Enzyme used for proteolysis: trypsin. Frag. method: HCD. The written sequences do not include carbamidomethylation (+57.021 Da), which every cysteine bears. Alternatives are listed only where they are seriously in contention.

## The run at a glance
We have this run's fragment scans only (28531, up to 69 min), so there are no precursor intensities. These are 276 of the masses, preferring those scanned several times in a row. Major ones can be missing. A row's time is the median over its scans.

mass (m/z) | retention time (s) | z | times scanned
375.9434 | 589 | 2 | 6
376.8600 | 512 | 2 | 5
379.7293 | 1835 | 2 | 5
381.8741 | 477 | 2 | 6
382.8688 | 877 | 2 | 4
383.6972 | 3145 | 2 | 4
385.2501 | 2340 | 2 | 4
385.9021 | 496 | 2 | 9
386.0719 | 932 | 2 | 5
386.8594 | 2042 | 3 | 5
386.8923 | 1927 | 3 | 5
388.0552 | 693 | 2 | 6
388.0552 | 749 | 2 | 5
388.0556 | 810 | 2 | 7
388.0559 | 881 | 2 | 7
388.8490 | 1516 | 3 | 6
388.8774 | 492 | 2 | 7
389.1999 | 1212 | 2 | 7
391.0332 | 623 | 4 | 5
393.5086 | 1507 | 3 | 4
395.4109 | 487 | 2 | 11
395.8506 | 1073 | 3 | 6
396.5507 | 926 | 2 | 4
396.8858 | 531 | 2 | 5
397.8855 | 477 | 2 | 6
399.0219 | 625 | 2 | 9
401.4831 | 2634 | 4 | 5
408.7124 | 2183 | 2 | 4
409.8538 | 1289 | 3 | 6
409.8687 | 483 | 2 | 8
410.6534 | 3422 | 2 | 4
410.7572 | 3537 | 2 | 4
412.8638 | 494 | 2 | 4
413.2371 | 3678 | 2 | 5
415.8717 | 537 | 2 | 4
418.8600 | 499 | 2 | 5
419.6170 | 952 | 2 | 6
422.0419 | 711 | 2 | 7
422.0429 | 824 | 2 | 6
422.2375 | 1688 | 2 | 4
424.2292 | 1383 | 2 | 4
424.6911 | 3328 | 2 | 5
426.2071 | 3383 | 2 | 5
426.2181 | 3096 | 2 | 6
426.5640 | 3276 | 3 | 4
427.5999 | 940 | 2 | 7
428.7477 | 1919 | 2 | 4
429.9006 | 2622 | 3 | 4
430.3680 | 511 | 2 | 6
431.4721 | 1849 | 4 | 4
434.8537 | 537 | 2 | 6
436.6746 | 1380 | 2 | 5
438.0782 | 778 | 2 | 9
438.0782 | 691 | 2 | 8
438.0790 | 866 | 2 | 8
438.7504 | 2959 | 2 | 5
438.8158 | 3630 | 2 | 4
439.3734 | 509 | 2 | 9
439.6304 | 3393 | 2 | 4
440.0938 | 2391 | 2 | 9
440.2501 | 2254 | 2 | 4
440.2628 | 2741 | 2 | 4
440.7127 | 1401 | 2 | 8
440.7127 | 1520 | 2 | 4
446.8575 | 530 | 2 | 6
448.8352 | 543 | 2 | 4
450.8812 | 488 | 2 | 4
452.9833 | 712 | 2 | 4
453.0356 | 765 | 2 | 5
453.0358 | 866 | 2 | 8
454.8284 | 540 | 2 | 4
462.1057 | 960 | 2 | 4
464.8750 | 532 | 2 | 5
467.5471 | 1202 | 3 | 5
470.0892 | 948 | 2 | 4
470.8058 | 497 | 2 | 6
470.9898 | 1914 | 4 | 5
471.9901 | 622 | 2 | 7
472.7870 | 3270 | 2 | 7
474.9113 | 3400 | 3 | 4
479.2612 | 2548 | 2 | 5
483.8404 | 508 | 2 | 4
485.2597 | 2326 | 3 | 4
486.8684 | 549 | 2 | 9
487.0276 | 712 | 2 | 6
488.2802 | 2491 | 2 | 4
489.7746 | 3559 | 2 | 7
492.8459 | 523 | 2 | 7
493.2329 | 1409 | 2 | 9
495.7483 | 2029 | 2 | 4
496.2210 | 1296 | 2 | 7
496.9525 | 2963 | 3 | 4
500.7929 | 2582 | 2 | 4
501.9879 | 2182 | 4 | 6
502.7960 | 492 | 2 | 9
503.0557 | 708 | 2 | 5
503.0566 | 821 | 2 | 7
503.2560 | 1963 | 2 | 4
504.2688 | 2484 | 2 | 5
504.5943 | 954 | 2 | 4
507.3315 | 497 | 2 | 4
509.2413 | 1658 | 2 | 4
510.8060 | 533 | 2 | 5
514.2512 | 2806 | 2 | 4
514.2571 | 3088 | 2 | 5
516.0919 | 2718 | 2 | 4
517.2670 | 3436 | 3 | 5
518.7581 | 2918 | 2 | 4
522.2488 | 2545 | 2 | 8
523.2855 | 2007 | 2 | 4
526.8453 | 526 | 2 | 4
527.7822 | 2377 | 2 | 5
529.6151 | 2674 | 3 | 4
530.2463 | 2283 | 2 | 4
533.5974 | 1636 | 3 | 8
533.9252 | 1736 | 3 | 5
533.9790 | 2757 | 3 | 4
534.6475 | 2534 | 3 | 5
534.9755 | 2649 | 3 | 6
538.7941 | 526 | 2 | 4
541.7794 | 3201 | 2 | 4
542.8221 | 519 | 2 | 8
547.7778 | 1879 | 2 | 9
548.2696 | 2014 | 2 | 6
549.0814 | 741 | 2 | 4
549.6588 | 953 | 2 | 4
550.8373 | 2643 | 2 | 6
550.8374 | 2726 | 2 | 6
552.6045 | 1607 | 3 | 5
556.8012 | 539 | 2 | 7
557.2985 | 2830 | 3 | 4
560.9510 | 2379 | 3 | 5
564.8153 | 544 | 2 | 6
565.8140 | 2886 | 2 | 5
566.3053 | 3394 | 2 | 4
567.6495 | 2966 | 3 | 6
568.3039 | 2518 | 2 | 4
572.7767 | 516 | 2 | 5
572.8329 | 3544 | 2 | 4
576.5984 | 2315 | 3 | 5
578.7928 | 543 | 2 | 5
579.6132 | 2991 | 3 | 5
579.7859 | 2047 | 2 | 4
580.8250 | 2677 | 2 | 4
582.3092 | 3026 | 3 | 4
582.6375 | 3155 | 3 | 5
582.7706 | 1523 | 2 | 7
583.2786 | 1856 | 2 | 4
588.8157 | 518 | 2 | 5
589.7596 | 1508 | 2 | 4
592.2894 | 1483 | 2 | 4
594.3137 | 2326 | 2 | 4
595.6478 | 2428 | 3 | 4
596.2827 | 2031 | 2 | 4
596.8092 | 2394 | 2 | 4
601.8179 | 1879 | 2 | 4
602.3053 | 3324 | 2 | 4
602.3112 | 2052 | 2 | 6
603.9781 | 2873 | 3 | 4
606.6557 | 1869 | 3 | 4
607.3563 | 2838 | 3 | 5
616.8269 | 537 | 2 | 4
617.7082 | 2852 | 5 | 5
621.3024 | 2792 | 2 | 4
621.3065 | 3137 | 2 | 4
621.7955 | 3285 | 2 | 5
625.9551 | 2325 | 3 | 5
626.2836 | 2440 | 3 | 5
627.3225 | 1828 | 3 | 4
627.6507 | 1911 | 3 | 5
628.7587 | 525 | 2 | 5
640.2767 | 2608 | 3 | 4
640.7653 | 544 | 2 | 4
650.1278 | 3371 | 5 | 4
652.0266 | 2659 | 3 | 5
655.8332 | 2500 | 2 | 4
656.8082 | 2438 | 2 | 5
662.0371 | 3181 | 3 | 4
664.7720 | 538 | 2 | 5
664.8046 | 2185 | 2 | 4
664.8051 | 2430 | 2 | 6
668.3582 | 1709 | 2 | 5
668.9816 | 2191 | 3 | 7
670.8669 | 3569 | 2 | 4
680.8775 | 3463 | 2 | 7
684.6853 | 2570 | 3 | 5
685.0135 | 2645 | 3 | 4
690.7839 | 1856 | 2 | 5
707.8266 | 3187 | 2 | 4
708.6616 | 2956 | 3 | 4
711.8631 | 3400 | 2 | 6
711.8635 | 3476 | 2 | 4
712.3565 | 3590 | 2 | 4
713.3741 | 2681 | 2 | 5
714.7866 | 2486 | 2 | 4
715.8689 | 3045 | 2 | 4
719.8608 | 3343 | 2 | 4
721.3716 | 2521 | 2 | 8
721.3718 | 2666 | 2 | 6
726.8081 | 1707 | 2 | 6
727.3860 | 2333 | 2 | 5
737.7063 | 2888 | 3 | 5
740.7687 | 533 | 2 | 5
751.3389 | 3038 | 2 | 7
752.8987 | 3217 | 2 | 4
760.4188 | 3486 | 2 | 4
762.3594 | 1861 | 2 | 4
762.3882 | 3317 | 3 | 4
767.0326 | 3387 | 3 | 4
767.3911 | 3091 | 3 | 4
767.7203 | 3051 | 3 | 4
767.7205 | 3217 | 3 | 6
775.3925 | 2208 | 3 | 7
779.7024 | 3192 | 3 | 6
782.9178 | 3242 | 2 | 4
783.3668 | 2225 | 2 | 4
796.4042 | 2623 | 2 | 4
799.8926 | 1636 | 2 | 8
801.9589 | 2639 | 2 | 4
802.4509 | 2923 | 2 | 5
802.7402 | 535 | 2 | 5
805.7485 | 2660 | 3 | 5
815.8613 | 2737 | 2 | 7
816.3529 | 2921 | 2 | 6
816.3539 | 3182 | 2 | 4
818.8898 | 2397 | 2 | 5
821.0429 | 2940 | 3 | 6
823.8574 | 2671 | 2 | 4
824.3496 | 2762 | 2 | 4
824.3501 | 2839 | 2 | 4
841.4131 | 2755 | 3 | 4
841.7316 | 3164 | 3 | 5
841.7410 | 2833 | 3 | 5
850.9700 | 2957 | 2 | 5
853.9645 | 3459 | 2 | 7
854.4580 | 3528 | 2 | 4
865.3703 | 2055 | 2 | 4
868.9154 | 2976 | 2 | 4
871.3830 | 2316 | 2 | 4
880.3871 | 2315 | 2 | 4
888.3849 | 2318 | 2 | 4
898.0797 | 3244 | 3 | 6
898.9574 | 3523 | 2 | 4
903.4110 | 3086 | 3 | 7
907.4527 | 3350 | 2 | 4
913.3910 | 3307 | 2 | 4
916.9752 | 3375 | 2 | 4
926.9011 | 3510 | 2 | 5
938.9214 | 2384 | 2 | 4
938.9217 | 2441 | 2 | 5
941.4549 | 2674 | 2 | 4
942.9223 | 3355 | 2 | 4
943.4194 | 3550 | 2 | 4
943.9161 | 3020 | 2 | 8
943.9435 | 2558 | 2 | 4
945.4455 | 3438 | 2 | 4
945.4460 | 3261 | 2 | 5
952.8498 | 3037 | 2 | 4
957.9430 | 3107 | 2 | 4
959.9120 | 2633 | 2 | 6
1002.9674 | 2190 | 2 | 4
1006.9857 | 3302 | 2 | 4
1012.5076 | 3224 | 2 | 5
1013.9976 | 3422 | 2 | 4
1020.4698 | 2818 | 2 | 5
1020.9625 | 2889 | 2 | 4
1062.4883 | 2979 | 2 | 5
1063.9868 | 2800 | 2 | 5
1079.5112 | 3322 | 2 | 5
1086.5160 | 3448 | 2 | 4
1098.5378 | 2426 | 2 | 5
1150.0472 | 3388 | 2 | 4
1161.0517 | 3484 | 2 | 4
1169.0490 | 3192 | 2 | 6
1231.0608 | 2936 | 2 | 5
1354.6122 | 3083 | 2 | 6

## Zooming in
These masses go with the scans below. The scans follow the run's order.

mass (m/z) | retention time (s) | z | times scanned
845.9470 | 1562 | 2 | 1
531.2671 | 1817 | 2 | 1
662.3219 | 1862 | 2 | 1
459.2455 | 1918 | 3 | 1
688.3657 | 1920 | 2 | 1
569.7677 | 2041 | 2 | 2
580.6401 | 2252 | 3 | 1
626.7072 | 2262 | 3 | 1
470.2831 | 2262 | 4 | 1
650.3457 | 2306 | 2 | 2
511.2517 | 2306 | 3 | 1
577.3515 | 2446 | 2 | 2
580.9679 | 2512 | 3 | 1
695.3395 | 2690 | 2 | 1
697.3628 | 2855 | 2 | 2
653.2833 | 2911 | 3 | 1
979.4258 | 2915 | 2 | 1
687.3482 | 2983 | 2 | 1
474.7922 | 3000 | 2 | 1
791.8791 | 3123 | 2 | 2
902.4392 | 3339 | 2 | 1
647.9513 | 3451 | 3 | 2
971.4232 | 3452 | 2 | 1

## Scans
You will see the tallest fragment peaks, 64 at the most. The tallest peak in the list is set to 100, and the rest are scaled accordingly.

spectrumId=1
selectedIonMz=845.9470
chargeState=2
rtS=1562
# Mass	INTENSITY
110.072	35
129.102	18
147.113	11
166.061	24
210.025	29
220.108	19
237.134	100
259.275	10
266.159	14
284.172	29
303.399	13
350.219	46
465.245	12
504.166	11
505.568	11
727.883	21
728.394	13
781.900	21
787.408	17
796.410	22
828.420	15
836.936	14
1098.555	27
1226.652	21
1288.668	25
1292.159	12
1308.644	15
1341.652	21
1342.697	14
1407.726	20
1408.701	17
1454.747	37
Candidate sequences:
1. VHLDKNQQTTIEHK (99%)
Explained peaks:
- 110.072: imm H
- 129.102: y1-H2O
- 147.113: y1
- 237.134: b2
- 266.159: y2-H2O
- 284.172: y2
- 350.219: b3
- 465.245: b4
- 727.883: y12²⁺
- 728.394: y6
- 787.408: y13-H2O²⁺
- 796.410: y13²⁺
- 836.936: p-H2O²⁺
- 1098.555: y9
- 1226.652: y10
- 1407.726: b12
- 1454.747: y12

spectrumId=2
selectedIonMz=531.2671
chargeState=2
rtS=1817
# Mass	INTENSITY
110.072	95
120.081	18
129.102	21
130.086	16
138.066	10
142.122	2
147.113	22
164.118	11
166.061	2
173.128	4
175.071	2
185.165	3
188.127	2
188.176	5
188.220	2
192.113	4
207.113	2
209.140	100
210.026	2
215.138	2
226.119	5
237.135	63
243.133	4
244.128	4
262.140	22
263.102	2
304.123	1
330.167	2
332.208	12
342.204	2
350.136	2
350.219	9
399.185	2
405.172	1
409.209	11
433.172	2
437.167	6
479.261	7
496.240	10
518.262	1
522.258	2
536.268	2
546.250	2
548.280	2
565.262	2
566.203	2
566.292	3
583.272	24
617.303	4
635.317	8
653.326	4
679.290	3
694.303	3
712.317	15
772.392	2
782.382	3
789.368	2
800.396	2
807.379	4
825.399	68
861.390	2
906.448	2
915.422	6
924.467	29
Candidate sequences:
1. HVIESSFDK (99%)
Explained peaks:
- 110.072: imm H
- 120.081: imm F
- 129.102: y1-H2O
- 130.086: y1-NH3
- 147.113: y1
- 175.071: int(SS)
- 209.140: a2
- 215.138: int(IE-CO)
- 237.135: b2
- 243.133: int(IE)
- 244.128: y2-H2O
- 262.140: y2
- 263.102: int(FD)
- 330.167: int(IES)
- 332.208: b3-H2O
- 342.204: int(VIE)
- 350.136: int(SFD)
- 350.219: b3
- 409.209: y3
- 437.167: int(SSFD)
- 479.261: b4
- 496.240: y4
- 522.258: p-H2O²⁺
- 548.280: b5-H2O
- 565.262: y5-H2O
- 566.292: b5
- 583.272: y5
- 635.317: b6-H2O
- 653.326: b6
- 694.303: y6-H2O
- 712.317: y6
- 782.382: b7-H2O
- 800.396: b7
- 825.399: y7
- 906.448: y8-H2O
- 915.422: b8
- 924.467: y8

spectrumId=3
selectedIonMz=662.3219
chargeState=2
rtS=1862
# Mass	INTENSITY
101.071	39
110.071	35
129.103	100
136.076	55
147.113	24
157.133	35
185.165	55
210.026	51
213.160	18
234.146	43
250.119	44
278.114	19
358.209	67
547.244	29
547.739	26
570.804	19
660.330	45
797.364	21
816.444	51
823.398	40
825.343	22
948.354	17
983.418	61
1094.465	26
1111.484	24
Candidate sequences:
1. VLQCYSTNPNK (99%)
Explained peaks:
- 101.071: imm Q
- 129.103: y1-H2O
- 136.076: imm Y
- 147.113: y1
- 185.165: a2
- 213.160: b2
- 358.209: y3
- 547.244: y9-H2O²⁺
- 547.739: y9-NH3²⁺
- 660.330: y6
- 823.398: y7
- 983.418: y8
- 1094.465: y9-NH3
- 1111.484: y9

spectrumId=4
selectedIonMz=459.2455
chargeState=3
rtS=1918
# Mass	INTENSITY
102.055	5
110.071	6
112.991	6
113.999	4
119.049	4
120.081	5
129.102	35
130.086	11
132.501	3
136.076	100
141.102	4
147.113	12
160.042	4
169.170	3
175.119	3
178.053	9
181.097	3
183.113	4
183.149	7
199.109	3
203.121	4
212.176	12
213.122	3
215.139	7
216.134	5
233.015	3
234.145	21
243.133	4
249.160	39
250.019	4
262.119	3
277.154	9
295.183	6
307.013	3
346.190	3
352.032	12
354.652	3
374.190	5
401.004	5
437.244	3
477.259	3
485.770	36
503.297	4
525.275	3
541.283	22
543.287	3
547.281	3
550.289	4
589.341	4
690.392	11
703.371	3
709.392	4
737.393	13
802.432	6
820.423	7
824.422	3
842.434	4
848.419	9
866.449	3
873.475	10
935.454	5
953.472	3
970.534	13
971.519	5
Candidate sequences:
1. YLEPAVRPSESK (99%)
Explained peaks:
- 102.055: imm E
- 129.102: y1-H2O
- 130.086: y1-NH3
- 136.076: imm Y
- 147.113: y1
- 215.139: int(LE-CO)
- 216.134: y2-H2O
- 234.145: y2
- 243.133: int(LE)
- 249.160: a2
- 277.154: b2
- 437.244: y8²⁺
- 477.259: y9-NH3²⁺
- 485.770: y9²⁺
- 541.283: y10-H2O²⁺
- 547.281: y5
- 550.289: y10²⁺
- 703.371: y6
- 802.432: y7
- 873.475: y8
- 970.534: y9

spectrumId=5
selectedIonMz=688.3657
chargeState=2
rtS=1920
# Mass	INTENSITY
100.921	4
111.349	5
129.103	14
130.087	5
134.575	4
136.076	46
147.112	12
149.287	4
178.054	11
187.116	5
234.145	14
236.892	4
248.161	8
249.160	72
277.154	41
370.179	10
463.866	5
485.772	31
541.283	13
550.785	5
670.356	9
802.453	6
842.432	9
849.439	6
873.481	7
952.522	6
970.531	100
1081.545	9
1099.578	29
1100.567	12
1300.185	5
Same neutral mass as scan 4, at another charge and at about the same time. Recurring here: scan 4's b2, y1, y2, y8, y9 and y9²⁺.
Candidate sequences:
1. YLEPAVRPSESK (99%)
Explained peaks:
- 129.103: y1-H2O
- 130.087: y1-NH3
- 136.076: imm Y
- 147.112: y1
- 234.145: y2
- 249.160: a2
- 277.154: b2
- 485.772: y9²⁺
- 541.283: y10-H2O²⁺
- 802.453: y7
- 873.481: y8
- 952.522: y9-H2O
- 970.531: y9
- 1099.578: y10

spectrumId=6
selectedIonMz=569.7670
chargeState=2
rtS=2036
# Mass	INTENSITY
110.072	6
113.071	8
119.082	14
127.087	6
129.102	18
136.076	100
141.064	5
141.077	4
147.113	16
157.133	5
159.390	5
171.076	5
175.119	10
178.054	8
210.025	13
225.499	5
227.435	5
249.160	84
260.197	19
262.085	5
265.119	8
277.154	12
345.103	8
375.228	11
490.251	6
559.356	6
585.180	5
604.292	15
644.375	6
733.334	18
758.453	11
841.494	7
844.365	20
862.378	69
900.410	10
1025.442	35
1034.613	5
Candidate sequences:
1. LYEENDDLK (99%)
Explained peaks:
- 129.102: y1-H2O
- 136.076: imm Y
- 147.113: y1
- 249.160: a2
- 260.197: y2
- 277.154: b2
- 345.103: int(NDD)
- 375.228: y3
- 490.251: y4
- 604.292: y5
- 733.334: y6
- 844.365: y7-H2O
- 862.378: y7
- 1025.442: y8

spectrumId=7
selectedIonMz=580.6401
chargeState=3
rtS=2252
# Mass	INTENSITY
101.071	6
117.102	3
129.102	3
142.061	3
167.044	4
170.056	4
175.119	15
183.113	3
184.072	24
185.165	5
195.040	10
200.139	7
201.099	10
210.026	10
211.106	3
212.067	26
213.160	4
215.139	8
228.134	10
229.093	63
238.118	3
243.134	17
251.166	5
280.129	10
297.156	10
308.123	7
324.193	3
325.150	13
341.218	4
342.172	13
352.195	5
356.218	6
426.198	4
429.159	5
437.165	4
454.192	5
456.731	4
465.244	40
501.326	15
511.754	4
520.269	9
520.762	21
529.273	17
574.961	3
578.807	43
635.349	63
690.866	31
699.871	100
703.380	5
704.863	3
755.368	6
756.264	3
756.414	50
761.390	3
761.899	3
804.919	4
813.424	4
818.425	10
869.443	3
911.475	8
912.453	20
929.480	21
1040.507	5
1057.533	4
Candidate sequences:
1. NNIELVQPESDAVRR (99%)
Explained peaks:
- 101.071: imm Q
- 175.119: y1
- 185.165: int(LV-CO)
- 200.139: int(NI-CO)
- 201.099: a2
- 212.067: b2-NH3
- 213.160: int(LV)
- 215.139: int(IE-CO)
- 228.134: int(NI)
- 229.093: b2
- 243.134: int(IE)
- 251.166: y4²⁺
- 325.150: b3-NH3
- 341.218: int(LVQ)
- 352.195: y6²⁺
- 356.218: int(IEL)
- 429.159: int(PESD)
- 454.192: b4-NH3
- 456.731: y8-NH3²⁺
- 465.244: y8²⁺
- 501.326: y4
- 520.269: y9-H2O²⁺
- 520.762: y9-NH3²⁺
- 529.273: y9²⁺
- 574.961: p-NH3³⁺
- 578.807: y10²⁺
- 635.349: y11²⁺
- 690.866: y12-H2O²⁺
- 699.871: y12²⁺
- 703.380: y6
- 756.414: y13²⁺
- 804.919: y14-NH3²⁺
- 911.475: y8-H2O
- 912.453: y8-NH3
- 929.480: y8
- 1040.507: y9-NH3
- 1057.533: y9

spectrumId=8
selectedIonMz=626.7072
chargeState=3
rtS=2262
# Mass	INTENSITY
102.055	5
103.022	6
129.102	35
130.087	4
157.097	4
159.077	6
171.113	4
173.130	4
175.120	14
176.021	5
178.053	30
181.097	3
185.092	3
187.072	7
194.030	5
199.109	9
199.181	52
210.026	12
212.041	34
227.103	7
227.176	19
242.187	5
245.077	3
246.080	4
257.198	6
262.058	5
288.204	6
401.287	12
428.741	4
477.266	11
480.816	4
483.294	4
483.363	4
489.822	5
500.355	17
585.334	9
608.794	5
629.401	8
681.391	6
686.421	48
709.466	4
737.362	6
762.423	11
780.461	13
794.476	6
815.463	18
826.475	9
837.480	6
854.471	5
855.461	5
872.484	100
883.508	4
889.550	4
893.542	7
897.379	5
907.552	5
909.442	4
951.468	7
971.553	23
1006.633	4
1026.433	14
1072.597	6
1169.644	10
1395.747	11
Candidate sequences:
1. ILKKPEPTVGEGEVLIR (99%)
Explained peaks:
- 102.055: imm E
- 129.102: int(VG-CO)
- 157.097: int(VG)
- 159.077: int(GE-CO)
- 171.113: int(PT-CO)
- 175.120: y1
- 181.097: int(PT-H2O)
- 187.072: int(GE)
- 199.109: int(PT)
- 199.181: a2
- 227.103: int(PE)
- 227.176: b2
- 242.187: b4²⁺
- 257.198: int(KK)
- 288.204: y2
- 401.287: y3
- 477.266: y9-H2O²⁺
- 483.294: int(KKPE)
- 483.363: b4
- 500.355: y4
- 585.334: y11²⁺
- 629.401: y5
- 686.421: y6
- 709.466: b6
- 762.423: y14²⁺
- 815.463: y7
- 826.475: y15²⁺
- 854.471: y8-H2O
- 855.461: y8-NH3
- 872.484: y8
- 889.550: b8-H2O
- 907.552: b8
- 971.553: y9
- 1006.633: b9
- 1072.597: y10
- 1169.644: y11
- 1395.747: y13

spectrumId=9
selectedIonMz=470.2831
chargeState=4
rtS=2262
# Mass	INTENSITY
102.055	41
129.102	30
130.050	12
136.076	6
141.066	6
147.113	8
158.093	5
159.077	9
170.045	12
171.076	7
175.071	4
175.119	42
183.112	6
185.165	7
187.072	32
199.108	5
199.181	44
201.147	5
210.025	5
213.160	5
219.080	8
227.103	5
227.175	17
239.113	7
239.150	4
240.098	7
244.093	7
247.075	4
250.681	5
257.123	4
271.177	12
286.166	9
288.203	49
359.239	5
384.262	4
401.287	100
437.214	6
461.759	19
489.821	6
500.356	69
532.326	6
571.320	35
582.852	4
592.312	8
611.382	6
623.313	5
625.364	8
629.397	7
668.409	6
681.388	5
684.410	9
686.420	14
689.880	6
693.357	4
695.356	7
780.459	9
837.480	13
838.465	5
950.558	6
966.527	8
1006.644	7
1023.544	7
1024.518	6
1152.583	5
Same neutral mass as scan 8, at another charge and at about the same time. Shared peaks include that scan's b2, y1, y2, y3, y4, y5 and y6.
Candidate sequences:
1. ILKKPEPTVGEGEVLIR (99%)
Explained peaks:
- 102.055: imm E
- 158.093: y1-NH3
- 159.077: int(GE-CO)
- 175.119: y1
- 185.165: int(VL-CO)
- 187.072: int(GE)
- 199.108: int(PT)
- 199.181: a2
- 201.147: y3²⁺
- 213.160: int(VL)
- 227.103: int(PE)
- 227.175: b2
- 244.093: int(GEG)
- 250.681: y4²⁺
- 271.177: y2-NH3
- 288.203: y2
- 384.262: y3-NH3
- 401.287: y3
- 500.356: y4
- 532.326: b10²⁺
- 611.382: y5-H2O
- 625.364: b12²⁺
- 629.397: y5
- 668.409: y6-H2O
- 686.420: y6
- 689.880: b13²⁺

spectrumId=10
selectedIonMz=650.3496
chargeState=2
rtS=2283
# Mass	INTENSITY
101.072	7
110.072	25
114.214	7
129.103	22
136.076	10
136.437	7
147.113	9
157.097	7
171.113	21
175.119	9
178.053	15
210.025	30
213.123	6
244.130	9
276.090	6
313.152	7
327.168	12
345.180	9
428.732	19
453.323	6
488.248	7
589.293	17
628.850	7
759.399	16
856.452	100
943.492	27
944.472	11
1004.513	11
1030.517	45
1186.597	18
Candidate sequences:
1. IGVSSPGITSPER (99%)
Explained peaks:
- 129.103: int(GV-CO)
- 157.097: int(GV)
- 171.113: b2
- 175.119: y1
- 244.130: int(GVS)
- 428.732: y8²⁺
- 488.248: y4
- 589.293: y5
- 759.399: y7
- 856.452: y8
- 943.492: y9
- 1030.517: y10
- 1186.597: y12

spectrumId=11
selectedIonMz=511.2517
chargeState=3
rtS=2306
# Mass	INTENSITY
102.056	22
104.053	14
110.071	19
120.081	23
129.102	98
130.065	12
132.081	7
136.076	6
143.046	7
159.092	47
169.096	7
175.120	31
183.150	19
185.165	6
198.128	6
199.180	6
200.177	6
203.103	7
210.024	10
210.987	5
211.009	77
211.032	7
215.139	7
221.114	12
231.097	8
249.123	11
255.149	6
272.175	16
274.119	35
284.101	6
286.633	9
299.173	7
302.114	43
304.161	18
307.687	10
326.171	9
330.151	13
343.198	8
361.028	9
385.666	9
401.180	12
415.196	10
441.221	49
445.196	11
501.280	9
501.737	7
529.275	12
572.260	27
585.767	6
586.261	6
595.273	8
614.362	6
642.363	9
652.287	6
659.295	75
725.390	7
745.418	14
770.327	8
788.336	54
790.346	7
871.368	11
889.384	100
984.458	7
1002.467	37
Candidate sequences:
1. KVDWLTESMHER via the M+1 peak (99%)
Explained peaks:
- 102.056: imm E
- 104.053: imm M
- 110.071: imm H
- 159.092: imm W
- 175.120: y1
- 200.177: a2
- 203.103: int(TE-CO)
- 215.139: int(LT)
- 221.114: y3²⁺
- 231.097: int(TE)
- 274.119: int(DW-CO)
- 286.633: y4²⁺
- 302.114: int(DW)
- 304.161: y2
- 326.171: b3-NH3
- 330.151: y5²⁺
- 343.198: b3
- 385.666: y6-H2O²⁺
- 401.180: int(VDW)
- 415.196: int(DWL)
- 441.221: y3
- 445.196: y7²⁺
- 501.280: a4
- 501.737: y8²⁺
- 529.275: b4
- 572.260: y4
- 585.767: y9-H2O²⁺
- 586.261: y9-NH3²⁺
- 642.363: b5
- 652.287: y10²⁺
- 659.295: y5
- 725.390: b6-H2O
- 770.327: y6-H2O
- 788.336: y6
- 871.368: y7-H2O
- 889.384: y7
- 984.458: y8-H2O
- 1002.467: y8

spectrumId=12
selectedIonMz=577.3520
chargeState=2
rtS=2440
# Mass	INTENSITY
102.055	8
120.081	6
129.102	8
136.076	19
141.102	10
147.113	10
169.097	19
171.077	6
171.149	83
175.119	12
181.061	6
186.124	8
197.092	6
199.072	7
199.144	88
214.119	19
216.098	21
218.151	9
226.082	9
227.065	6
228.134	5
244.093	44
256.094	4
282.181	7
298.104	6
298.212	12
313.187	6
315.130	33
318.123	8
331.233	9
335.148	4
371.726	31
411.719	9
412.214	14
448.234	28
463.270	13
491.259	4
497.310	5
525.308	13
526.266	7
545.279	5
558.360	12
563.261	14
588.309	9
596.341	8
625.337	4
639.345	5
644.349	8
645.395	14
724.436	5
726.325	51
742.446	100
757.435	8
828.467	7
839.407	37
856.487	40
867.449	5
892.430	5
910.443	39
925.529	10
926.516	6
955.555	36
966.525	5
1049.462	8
Candidate sequences:
1. VVVNPSGGLIAK (99%)
Explained peaks:
- 129.102: y1-H2O
- 147.113: y1
- 171.149: a2
- 186.124: int(VN-CO)
- 199.144: b2
- 214.119: int(VN)
- 218.151: y2
- 298.212: b3
- 313.187: int(VVN)
- 331.233: y3
- 371.726: y8²⁺
- 558.360: y6
- 596.341: b6
- 645.395: y7
- 724.436: y8-H2O
- 742.446: y8
- 856.487: y9
- 955.555: y10
Looks chimeric with: AGVPALVFNHK (2+, m/z 576.83): b3 228.134, y4 545.279, y5 644.349, y6 757.435, y7 828.467, y8 925.529

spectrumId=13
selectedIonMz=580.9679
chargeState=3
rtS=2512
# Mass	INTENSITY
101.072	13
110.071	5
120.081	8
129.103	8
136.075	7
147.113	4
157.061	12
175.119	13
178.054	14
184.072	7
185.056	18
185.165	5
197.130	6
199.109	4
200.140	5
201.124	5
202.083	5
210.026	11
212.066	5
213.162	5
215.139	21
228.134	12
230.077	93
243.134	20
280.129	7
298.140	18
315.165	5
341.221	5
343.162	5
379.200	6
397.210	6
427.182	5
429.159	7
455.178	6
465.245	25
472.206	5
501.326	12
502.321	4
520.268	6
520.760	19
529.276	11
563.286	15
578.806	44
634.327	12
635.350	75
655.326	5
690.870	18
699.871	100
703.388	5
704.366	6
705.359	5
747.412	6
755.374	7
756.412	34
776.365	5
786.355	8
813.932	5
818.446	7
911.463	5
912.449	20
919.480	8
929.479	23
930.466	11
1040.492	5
Against scan 7, the neutral mass is about 0.98 Da heavier. Recurring here: scan 7's y6, y8, y8²⁺, y9²⁺, y10²⁺, y11²⁺, y12²⁺ and y13²⁺. Shifted by that mass: scan 7's b2 to 230.077.
Candidate sequences:
1. NN(deam)IELVQPESDAVRR (85%)
2. N(deam)NIELVQPESDAVRR (15%)
Localization is not certain.
Explained peaks under the best match:
- 101.072: imm Q
- 175.119: y1
- 185.165: int(LV-CO)
- 200.140: int(VQ-CO)
- 202.083: a2
- 212.066: b2-H2O
- 213.162: int(LV)
- 215.139: int(IE-CO)
- 228.134: int(VQ)
- 230.077: b2
- 243.134: int(IE)
- 315.165: a3
- 341.221: int(LVQ)
- 343.162: b3
- 429.159: int(PESD)
- 455.178: b4-NH3
- 465.245: y8²⁺
- 472.206: b4
- 501.326: y4
- 520.268: y9-H2O²⁺
- 520.760: y9-NH3²⁺
- 529.276: y9²⁺
- 578.806: y10²⁺
- 635.350: y11²⁺
- 690.870: y12-H2O²⁺
- 699.871: y12²⁺
- 703.388: y6
- 747.412: y13-H2O²⁺
- 756.412: y13²⁺
- 813.932: y14²⁺
- 911.463: y8-H2O
- 912.449: y8-NH3
- 929.479: y8

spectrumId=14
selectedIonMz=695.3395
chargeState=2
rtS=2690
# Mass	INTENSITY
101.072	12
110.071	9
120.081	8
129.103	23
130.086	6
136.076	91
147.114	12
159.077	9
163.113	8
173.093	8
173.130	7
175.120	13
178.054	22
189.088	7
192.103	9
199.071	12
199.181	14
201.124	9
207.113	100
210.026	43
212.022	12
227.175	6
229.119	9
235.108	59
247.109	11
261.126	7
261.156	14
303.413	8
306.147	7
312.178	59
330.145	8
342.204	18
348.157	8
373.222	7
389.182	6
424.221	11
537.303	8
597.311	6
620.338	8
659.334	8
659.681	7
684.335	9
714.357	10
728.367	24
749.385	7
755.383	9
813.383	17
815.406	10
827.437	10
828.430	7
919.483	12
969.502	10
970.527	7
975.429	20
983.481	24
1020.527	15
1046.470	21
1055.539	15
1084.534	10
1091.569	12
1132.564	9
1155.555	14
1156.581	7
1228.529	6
Candidate sequences:
1. AYATGLEM(ox)LYNK (99%)
Explained peaks:
- 129.103: y1-H2O
- 130.086: y1-NH3
- 136.076: imm Y
- 147.114: y1
- 207.113: a2
- 235.108: b2
- 261.156: y2
- 306.147: b3
- 389.182: b4-H2O
- 424.221: y3
- 537.303: y4
- 620.338: y5-CH4SO
- 684.335: y5
- 749.385: y6-CH4SO
- 813.383: y6
- 919.483: y8-CH4SO
- 983.481: y8
- 1084.534: y9
- 1091.569: y10-CH4SO
- 1155.555: y10
Looks chimeric with: DTQACTFTFGSR (2+, m/z 695.81): y1 175.120, y6 714.357, y7 815.406, y8 975.429, y9 1046.470

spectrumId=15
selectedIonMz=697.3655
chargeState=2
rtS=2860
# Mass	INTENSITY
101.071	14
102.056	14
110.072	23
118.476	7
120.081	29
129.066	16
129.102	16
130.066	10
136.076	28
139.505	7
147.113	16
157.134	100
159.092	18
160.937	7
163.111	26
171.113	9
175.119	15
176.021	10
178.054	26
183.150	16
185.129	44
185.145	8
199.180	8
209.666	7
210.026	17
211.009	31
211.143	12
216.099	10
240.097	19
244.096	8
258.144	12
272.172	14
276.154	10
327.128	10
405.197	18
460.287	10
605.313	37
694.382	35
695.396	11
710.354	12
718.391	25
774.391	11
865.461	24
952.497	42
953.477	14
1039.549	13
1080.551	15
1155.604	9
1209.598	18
Candidate sequences:
1. AIEQSFISIEEK (99%)
Explained peaks:
- 101.071: imm Q
- 102.056: imm E
- 120.081: imm F
- 129.102: y1-H2O
- 147.113: y1
- 157.134: a2
- 185.129: b2
- 216.099: int(QS)
- 258.144: y2-H2O
- 276.154: y2
- 405.197: y3
- 605.313: y5
- 718.391: y6
- 865.461: y7
- 952.497: y8
- 1080.551: y9
- 1209.598: y10

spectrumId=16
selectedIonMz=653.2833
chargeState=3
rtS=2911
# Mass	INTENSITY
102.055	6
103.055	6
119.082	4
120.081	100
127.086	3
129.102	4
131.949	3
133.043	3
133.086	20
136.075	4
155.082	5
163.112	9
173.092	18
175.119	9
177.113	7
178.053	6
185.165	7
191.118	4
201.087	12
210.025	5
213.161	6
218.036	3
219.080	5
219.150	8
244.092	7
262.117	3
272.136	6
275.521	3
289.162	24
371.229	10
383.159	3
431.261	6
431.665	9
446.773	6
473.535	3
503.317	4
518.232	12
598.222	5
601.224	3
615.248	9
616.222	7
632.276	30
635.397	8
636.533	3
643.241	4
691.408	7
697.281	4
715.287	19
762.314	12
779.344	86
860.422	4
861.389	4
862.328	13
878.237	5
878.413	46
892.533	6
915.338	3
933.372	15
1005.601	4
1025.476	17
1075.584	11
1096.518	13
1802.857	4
Candidate sequences:
1. AEDQGDVM(ox)AFVFNNDNR (99%)
Explained peaks:
- 102.055: imm E
- 120.081: imm F
- 173.092: a2
- 175.119: y1
- 201.087: b2
- 219.080: int(M(ox)A)
- 244.092: int(DQ)
- 262.117: int(FN)
- 272.136: y2-NH3
- 289.162: y2
- 518.232: y4
- 615.248: y5-NH3
- 616.222: b6
- 632.276: y5
- 697.281: b7-H2O
- 715.287: b7
- 762.314: y6-NH3
- 779.344: y6
- 861.389: y7-NH3
- 862.328: b8
- 878.413: y7
- 1025.476: y8
- 1096.518: y9

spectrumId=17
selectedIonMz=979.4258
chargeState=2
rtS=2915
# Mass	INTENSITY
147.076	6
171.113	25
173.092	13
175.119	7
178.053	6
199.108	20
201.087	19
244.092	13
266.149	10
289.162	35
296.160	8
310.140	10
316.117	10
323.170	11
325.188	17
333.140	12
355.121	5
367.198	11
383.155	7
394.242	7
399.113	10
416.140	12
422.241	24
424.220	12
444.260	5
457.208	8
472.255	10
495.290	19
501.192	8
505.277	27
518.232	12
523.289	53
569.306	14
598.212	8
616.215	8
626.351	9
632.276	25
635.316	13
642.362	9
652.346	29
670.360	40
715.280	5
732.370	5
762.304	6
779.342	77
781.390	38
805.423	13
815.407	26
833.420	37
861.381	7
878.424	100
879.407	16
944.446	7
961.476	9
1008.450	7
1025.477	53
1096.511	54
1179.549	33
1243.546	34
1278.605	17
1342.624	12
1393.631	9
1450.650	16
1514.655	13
The same neutral mass as scan 16, in a different charge state and at about the same time. The peaks in common include scan 16's y1, y2, y4, y5, y6, y7, y8 and y9.
Candidate sequences:
1. AEDQGDVM(ox)AFVFNNDNR (99%)
Explained peaks:
- 173.092: a2
- 175.119: y1
- 201.087: b2
- 244.092: int(DQ)
- 289.162: y2
- 316.117: b3
- 416.140: int(DQGD)
- 501.192: b5
- 518.232: y4
- 598.212: b6-H2O
- 616.215: b6
- 632.276: y5
- 715.280: b7
- 762.304: y6-NH3
- 779.342: y6
- 861.381: y7-NH3
- 878.424: y7
- 1008.450: y8-NH3
- 1025.477: y8
- 1096.511: y9
- 1179.549: y10-CH4SO
- 1243.546: y10
- 1342.624: y11
- 1514.655: y13

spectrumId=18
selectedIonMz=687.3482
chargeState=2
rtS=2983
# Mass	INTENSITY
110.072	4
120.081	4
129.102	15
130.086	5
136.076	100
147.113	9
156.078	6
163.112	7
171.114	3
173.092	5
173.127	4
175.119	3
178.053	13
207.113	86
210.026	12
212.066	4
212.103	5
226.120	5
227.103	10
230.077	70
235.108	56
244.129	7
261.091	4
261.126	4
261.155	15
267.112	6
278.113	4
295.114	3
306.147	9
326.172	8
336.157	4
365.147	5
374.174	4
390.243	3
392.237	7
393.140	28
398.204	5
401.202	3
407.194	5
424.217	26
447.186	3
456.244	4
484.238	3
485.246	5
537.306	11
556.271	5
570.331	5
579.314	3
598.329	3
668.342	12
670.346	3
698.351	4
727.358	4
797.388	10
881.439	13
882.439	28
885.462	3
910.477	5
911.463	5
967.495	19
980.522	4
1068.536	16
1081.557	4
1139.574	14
Against scan 14, this peptide measures about 15.98 Da lighter. Shared peaks include scan 14's b2, b3, y1, y2, y3 and y4. Shifted by that mass: that scan's y5 to 668.342, y6 to 797.388, y8 to 967.495, y9 to 1068.536, y10 to 1139.574.
Candidate sequences:
1. AYATGLEMLYNK (90%)
Explained peaks:
- 129.102: y1-H2O
- 130.086: y1-NH3
- 136.076: imm Y
- 147.113: y1
- 171.114: int(GL)
- 173.092: int(AT)
- 207.113: a2
- 235.108: b2
- 244.129: y2-NH3
- 261.091: int(EM)
- 261.155: y2
- 278.113: int(YN)
- 306.147: b3
- 336.157: int(YAT)
- 374.174: int(LEM)
- 401.202: int(TGLE)
- 407.194: b4
- 424.217: y3
- 537.306: y4
- 668.342: y5
- 797.388: y6
- 910.477: y7
- 967.495: y8
- 1068.536: y9
- 1139.574: y10

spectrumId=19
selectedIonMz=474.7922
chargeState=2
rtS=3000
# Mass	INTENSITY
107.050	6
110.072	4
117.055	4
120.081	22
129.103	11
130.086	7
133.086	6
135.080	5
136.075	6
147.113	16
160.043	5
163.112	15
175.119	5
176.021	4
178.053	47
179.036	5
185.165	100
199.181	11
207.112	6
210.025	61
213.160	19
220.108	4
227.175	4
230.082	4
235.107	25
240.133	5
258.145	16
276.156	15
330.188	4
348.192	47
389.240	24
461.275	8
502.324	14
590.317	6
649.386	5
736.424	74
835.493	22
Candidate sequences:
1. IVSFLLEK (99%)
Explained peaks:
- 120.081: imm F
- 129.103: y1-H2O
- 130.086: y1-NH3
- 147.113: y1
- 185.165: a2
- 199.181: int(LL-CO)
- 207.112: int(SF-CO)
- 213.160: b2
- 227.175: int(LL)
- 235.107: int(SF)
- 258.145: y2-H2O
- 276.156: y2
- 348.192: int(SFL)
- 389.240: y3
- 461.275: int(SFLL)
- 502.324: y4
- 649.386: y5
- 736.424: y6
- 835.493: y7

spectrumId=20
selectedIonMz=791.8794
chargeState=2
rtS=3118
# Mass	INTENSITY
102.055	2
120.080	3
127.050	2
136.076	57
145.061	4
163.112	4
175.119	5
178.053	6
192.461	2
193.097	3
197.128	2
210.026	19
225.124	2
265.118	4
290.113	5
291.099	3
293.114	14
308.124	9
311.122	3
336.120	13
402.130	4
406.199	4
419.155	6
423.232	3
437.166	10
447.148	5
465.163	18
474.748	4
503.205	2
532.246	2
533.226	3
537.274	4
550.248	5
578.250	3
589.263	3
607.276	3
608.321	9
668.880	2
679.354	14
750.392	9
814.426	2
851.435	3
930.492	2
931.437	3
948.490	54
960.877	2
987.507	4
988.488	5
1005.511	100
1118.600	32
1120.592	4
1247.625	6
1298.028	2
Candidate sequences:
1. N(deam)GYELGPTAAANFTR (98%)
Explained peaks:
- 102.055: imm E
- 120.080: imm F
- 136.076: imm Y
- 145.061: a2
- 175.119: y1
- 265.118: int(YE-CO)
- 293.114: int(YE)
- 308.124: a3
- 336.120: b3
- 406.199: int(YEL)
- 423.232: y3
- 437.166: a4
- 447.148: b4-H2O
- 465.163: b4
- 474.748: y9²⁺
- 537.274: y4
- 550.248: a5
- 578.250: b5
- 608.321: y5
- 679.354: y6
- 750.392: y7
- 851.435: y8
- 930.492: y9-H2O
- 948.490: y9
- 987.507: y10-H2O
- 988.488: y10-NH3
- 1005.511: y10
- 1118.600: y11
- 1247.625: y12

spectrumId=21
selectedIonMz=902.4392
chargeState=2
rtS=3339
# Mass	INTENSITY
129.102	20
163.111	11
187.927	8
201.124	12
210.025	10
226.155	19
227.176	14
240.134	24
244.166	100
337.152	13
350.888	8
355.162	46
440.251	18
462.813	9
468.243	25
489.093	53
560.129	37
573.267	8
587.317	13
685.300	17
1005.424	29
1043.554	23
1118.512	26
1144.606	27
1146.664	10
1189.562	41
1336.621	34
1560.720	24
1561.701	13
Candidate sequences:
1. (pyro)-QKDIFALDDLSESDPK (90%)
Explained peaks:
- 129.102: y1-H2O
- 201.124: int(LS)
- 226.155: y2-H2O
- 240.134: b2
- 244.166: y2
- 337.152: b3-H2O
- 355.162: b3
- 440.251: a4
- 468.243: b4
- 1005.424: y9
- 1118.512: y10
- 1189.562: y11
- 1336.621: y12
- 1560.720: b14

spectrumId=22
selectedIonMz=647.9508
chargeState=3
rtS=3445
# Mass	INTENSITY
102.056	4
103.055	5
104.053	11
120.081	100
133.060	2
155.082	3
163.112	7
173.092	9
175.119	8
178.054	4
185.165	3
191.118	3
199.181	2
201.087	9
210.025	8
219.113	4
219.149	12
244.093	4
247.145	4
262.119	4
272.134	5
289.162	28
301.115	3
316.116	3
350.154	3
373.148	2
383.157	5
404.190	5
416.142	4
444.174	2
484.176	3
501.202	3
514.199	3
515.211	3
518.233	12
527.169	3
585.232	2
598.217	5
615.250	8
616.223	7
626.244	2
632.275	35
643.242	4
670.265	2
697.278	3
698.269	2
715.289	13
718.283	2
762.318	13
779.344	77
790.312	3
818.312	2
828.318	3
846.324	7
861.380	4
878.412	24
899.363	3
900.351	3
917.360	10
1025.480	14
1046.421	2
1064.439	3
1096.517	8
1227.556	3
Against scan 16, the neutral mass is about 16.00 Da lighter. The peaks in common include scan 16's y1, y2, y4, y5, y6, y7, y8 and y9. Moved by the same mass: that scan's b8 to 846.324.
Candidate sequences:
1. AEDQGDVMAFVFNNDNR (99%)
Explained peaks:
- 102.056: imm E
- 104.053: imm M
- 120.081: imm F
- 173.092: a2
- 175.119: y1
- 191.118: int(AF-CO)
- 201.087: b2
- 219.113: int(AF)
- 219.149: int(FV-CO)
- 244.093: int(DQ)
- 247.145: int(FV)
- 262.119: int(FN)
- 272.134: y2-NH3
- 289.162: y2
- 301.115: int(DQG)
- 316.116: b3
- 350.154: int(MAF)
- 404.190: y3
- 416.142: int(DQGD)
- 444.174: b4
- 518.233: y4
- 598.217: b6-H2O
- 615.250: y5-NH3
- 616.223: b6
- 632.275: y5
- 697.278: b7-H2O
- 698.269: b7-NH3
- 715.289: b7
- 762.318: y6-NH3
- 779.344: y6
- 828.318: b8-H2O
- 846.324: b8
- 861.380: y7-NH3
- 878.412: y7
- 899.363: b9-H2O
- 900.351: b9-NH3
- 917.360: b9
- 1025.480: y8
- 1046.421: b10-H2O
- 1064.439: b10
- 1096.517: y9
- 1227.556: y10

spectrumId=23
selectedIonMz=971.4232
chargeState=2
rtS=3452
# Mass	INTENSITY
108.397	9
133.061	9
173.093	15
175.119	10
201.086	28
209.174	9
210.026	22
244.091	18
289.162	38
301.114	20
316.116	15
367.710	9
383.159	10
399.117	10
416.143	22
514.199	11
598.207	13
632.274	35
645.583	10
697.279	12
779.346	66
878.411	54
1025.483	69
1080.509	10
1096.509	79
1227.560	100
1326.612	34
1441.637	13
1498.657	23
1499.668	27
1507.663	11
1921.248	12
The same neutral mass as scan 22, in a different charge state and at about the same time. Recurring here: scan 22's y1, y2, y5, y6, y7, y8, y9 and y10.
Candidate sequences:
1. AEDQGDVMAFVFNNDNR (99%)
Explained peaks:
- 173.093: a2
- 175.119: y1
- 201.086: b2
- 244.091: int(DQ)
- 289.162: y2
- 301.114: int(DQG)
- 316.116: b3
- 416.143: int(DQGD)
- 598.207: b6-H2O
- 632.274: y5
- 697.279: b7-H2O
- 779.346: y6
- 878.411: y7
- 1025.483: y8
- 1096.509: y9
- 1227.560: y10
- 1326.612: y11
- 1441.637: y12
- 1498.657: y13
- 1499.668: y13 isotope

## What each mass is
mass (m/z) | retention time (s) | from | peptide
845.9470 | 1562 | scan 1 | VHLDKNQQTTIEHK
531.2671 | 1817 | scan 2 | HVIESSFDK
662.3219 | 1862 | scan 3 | VLQCYSTNPNK
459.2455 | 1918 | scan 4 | YLEPAVRPSESK
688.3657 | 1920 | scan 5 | YLEPAVRPSESK
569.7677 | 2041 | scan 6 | LYEENDDLK
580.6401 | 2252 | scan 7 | NNIELVQPESDAVRR
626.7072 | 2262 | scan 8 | ILKKPEPTVGEGEVLIR
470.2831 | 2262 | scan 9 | ILKKPEPTVGEGEVLIR
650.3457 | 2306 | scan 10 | IGVSSPGITSPER
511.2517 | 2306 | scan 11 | KVDWLTESMHER via the M+1 peak
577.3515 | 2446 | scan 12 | VVVNPSGGLIAK
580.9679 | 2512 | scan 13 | NN(deam)IELVQPESDAVRR (site uncertain)
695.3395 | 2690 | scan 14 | AYATGLEM(ox)LYNK
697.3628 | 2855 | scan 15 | AIEQSFISIEEK
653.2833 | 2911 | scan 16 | AEDQGDVM(ox)AFVFNNDNR
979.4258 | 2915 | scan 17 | AEDQGDVM(ox)AFVFNNDNR
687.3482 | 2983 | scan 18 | AYATGLEMLYNK
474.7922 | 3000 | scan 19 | IVSFLLEK
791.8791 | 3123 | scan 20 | N(deam)GYELGPTAAANFTR
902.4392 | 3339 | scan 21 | (pyro)-QKDIFALDDLSESDPK
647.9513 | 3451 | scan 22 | AEDQGDVMAFVFNNDNR
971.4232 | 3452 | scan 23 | AEDQGDVMAFVFNNDNR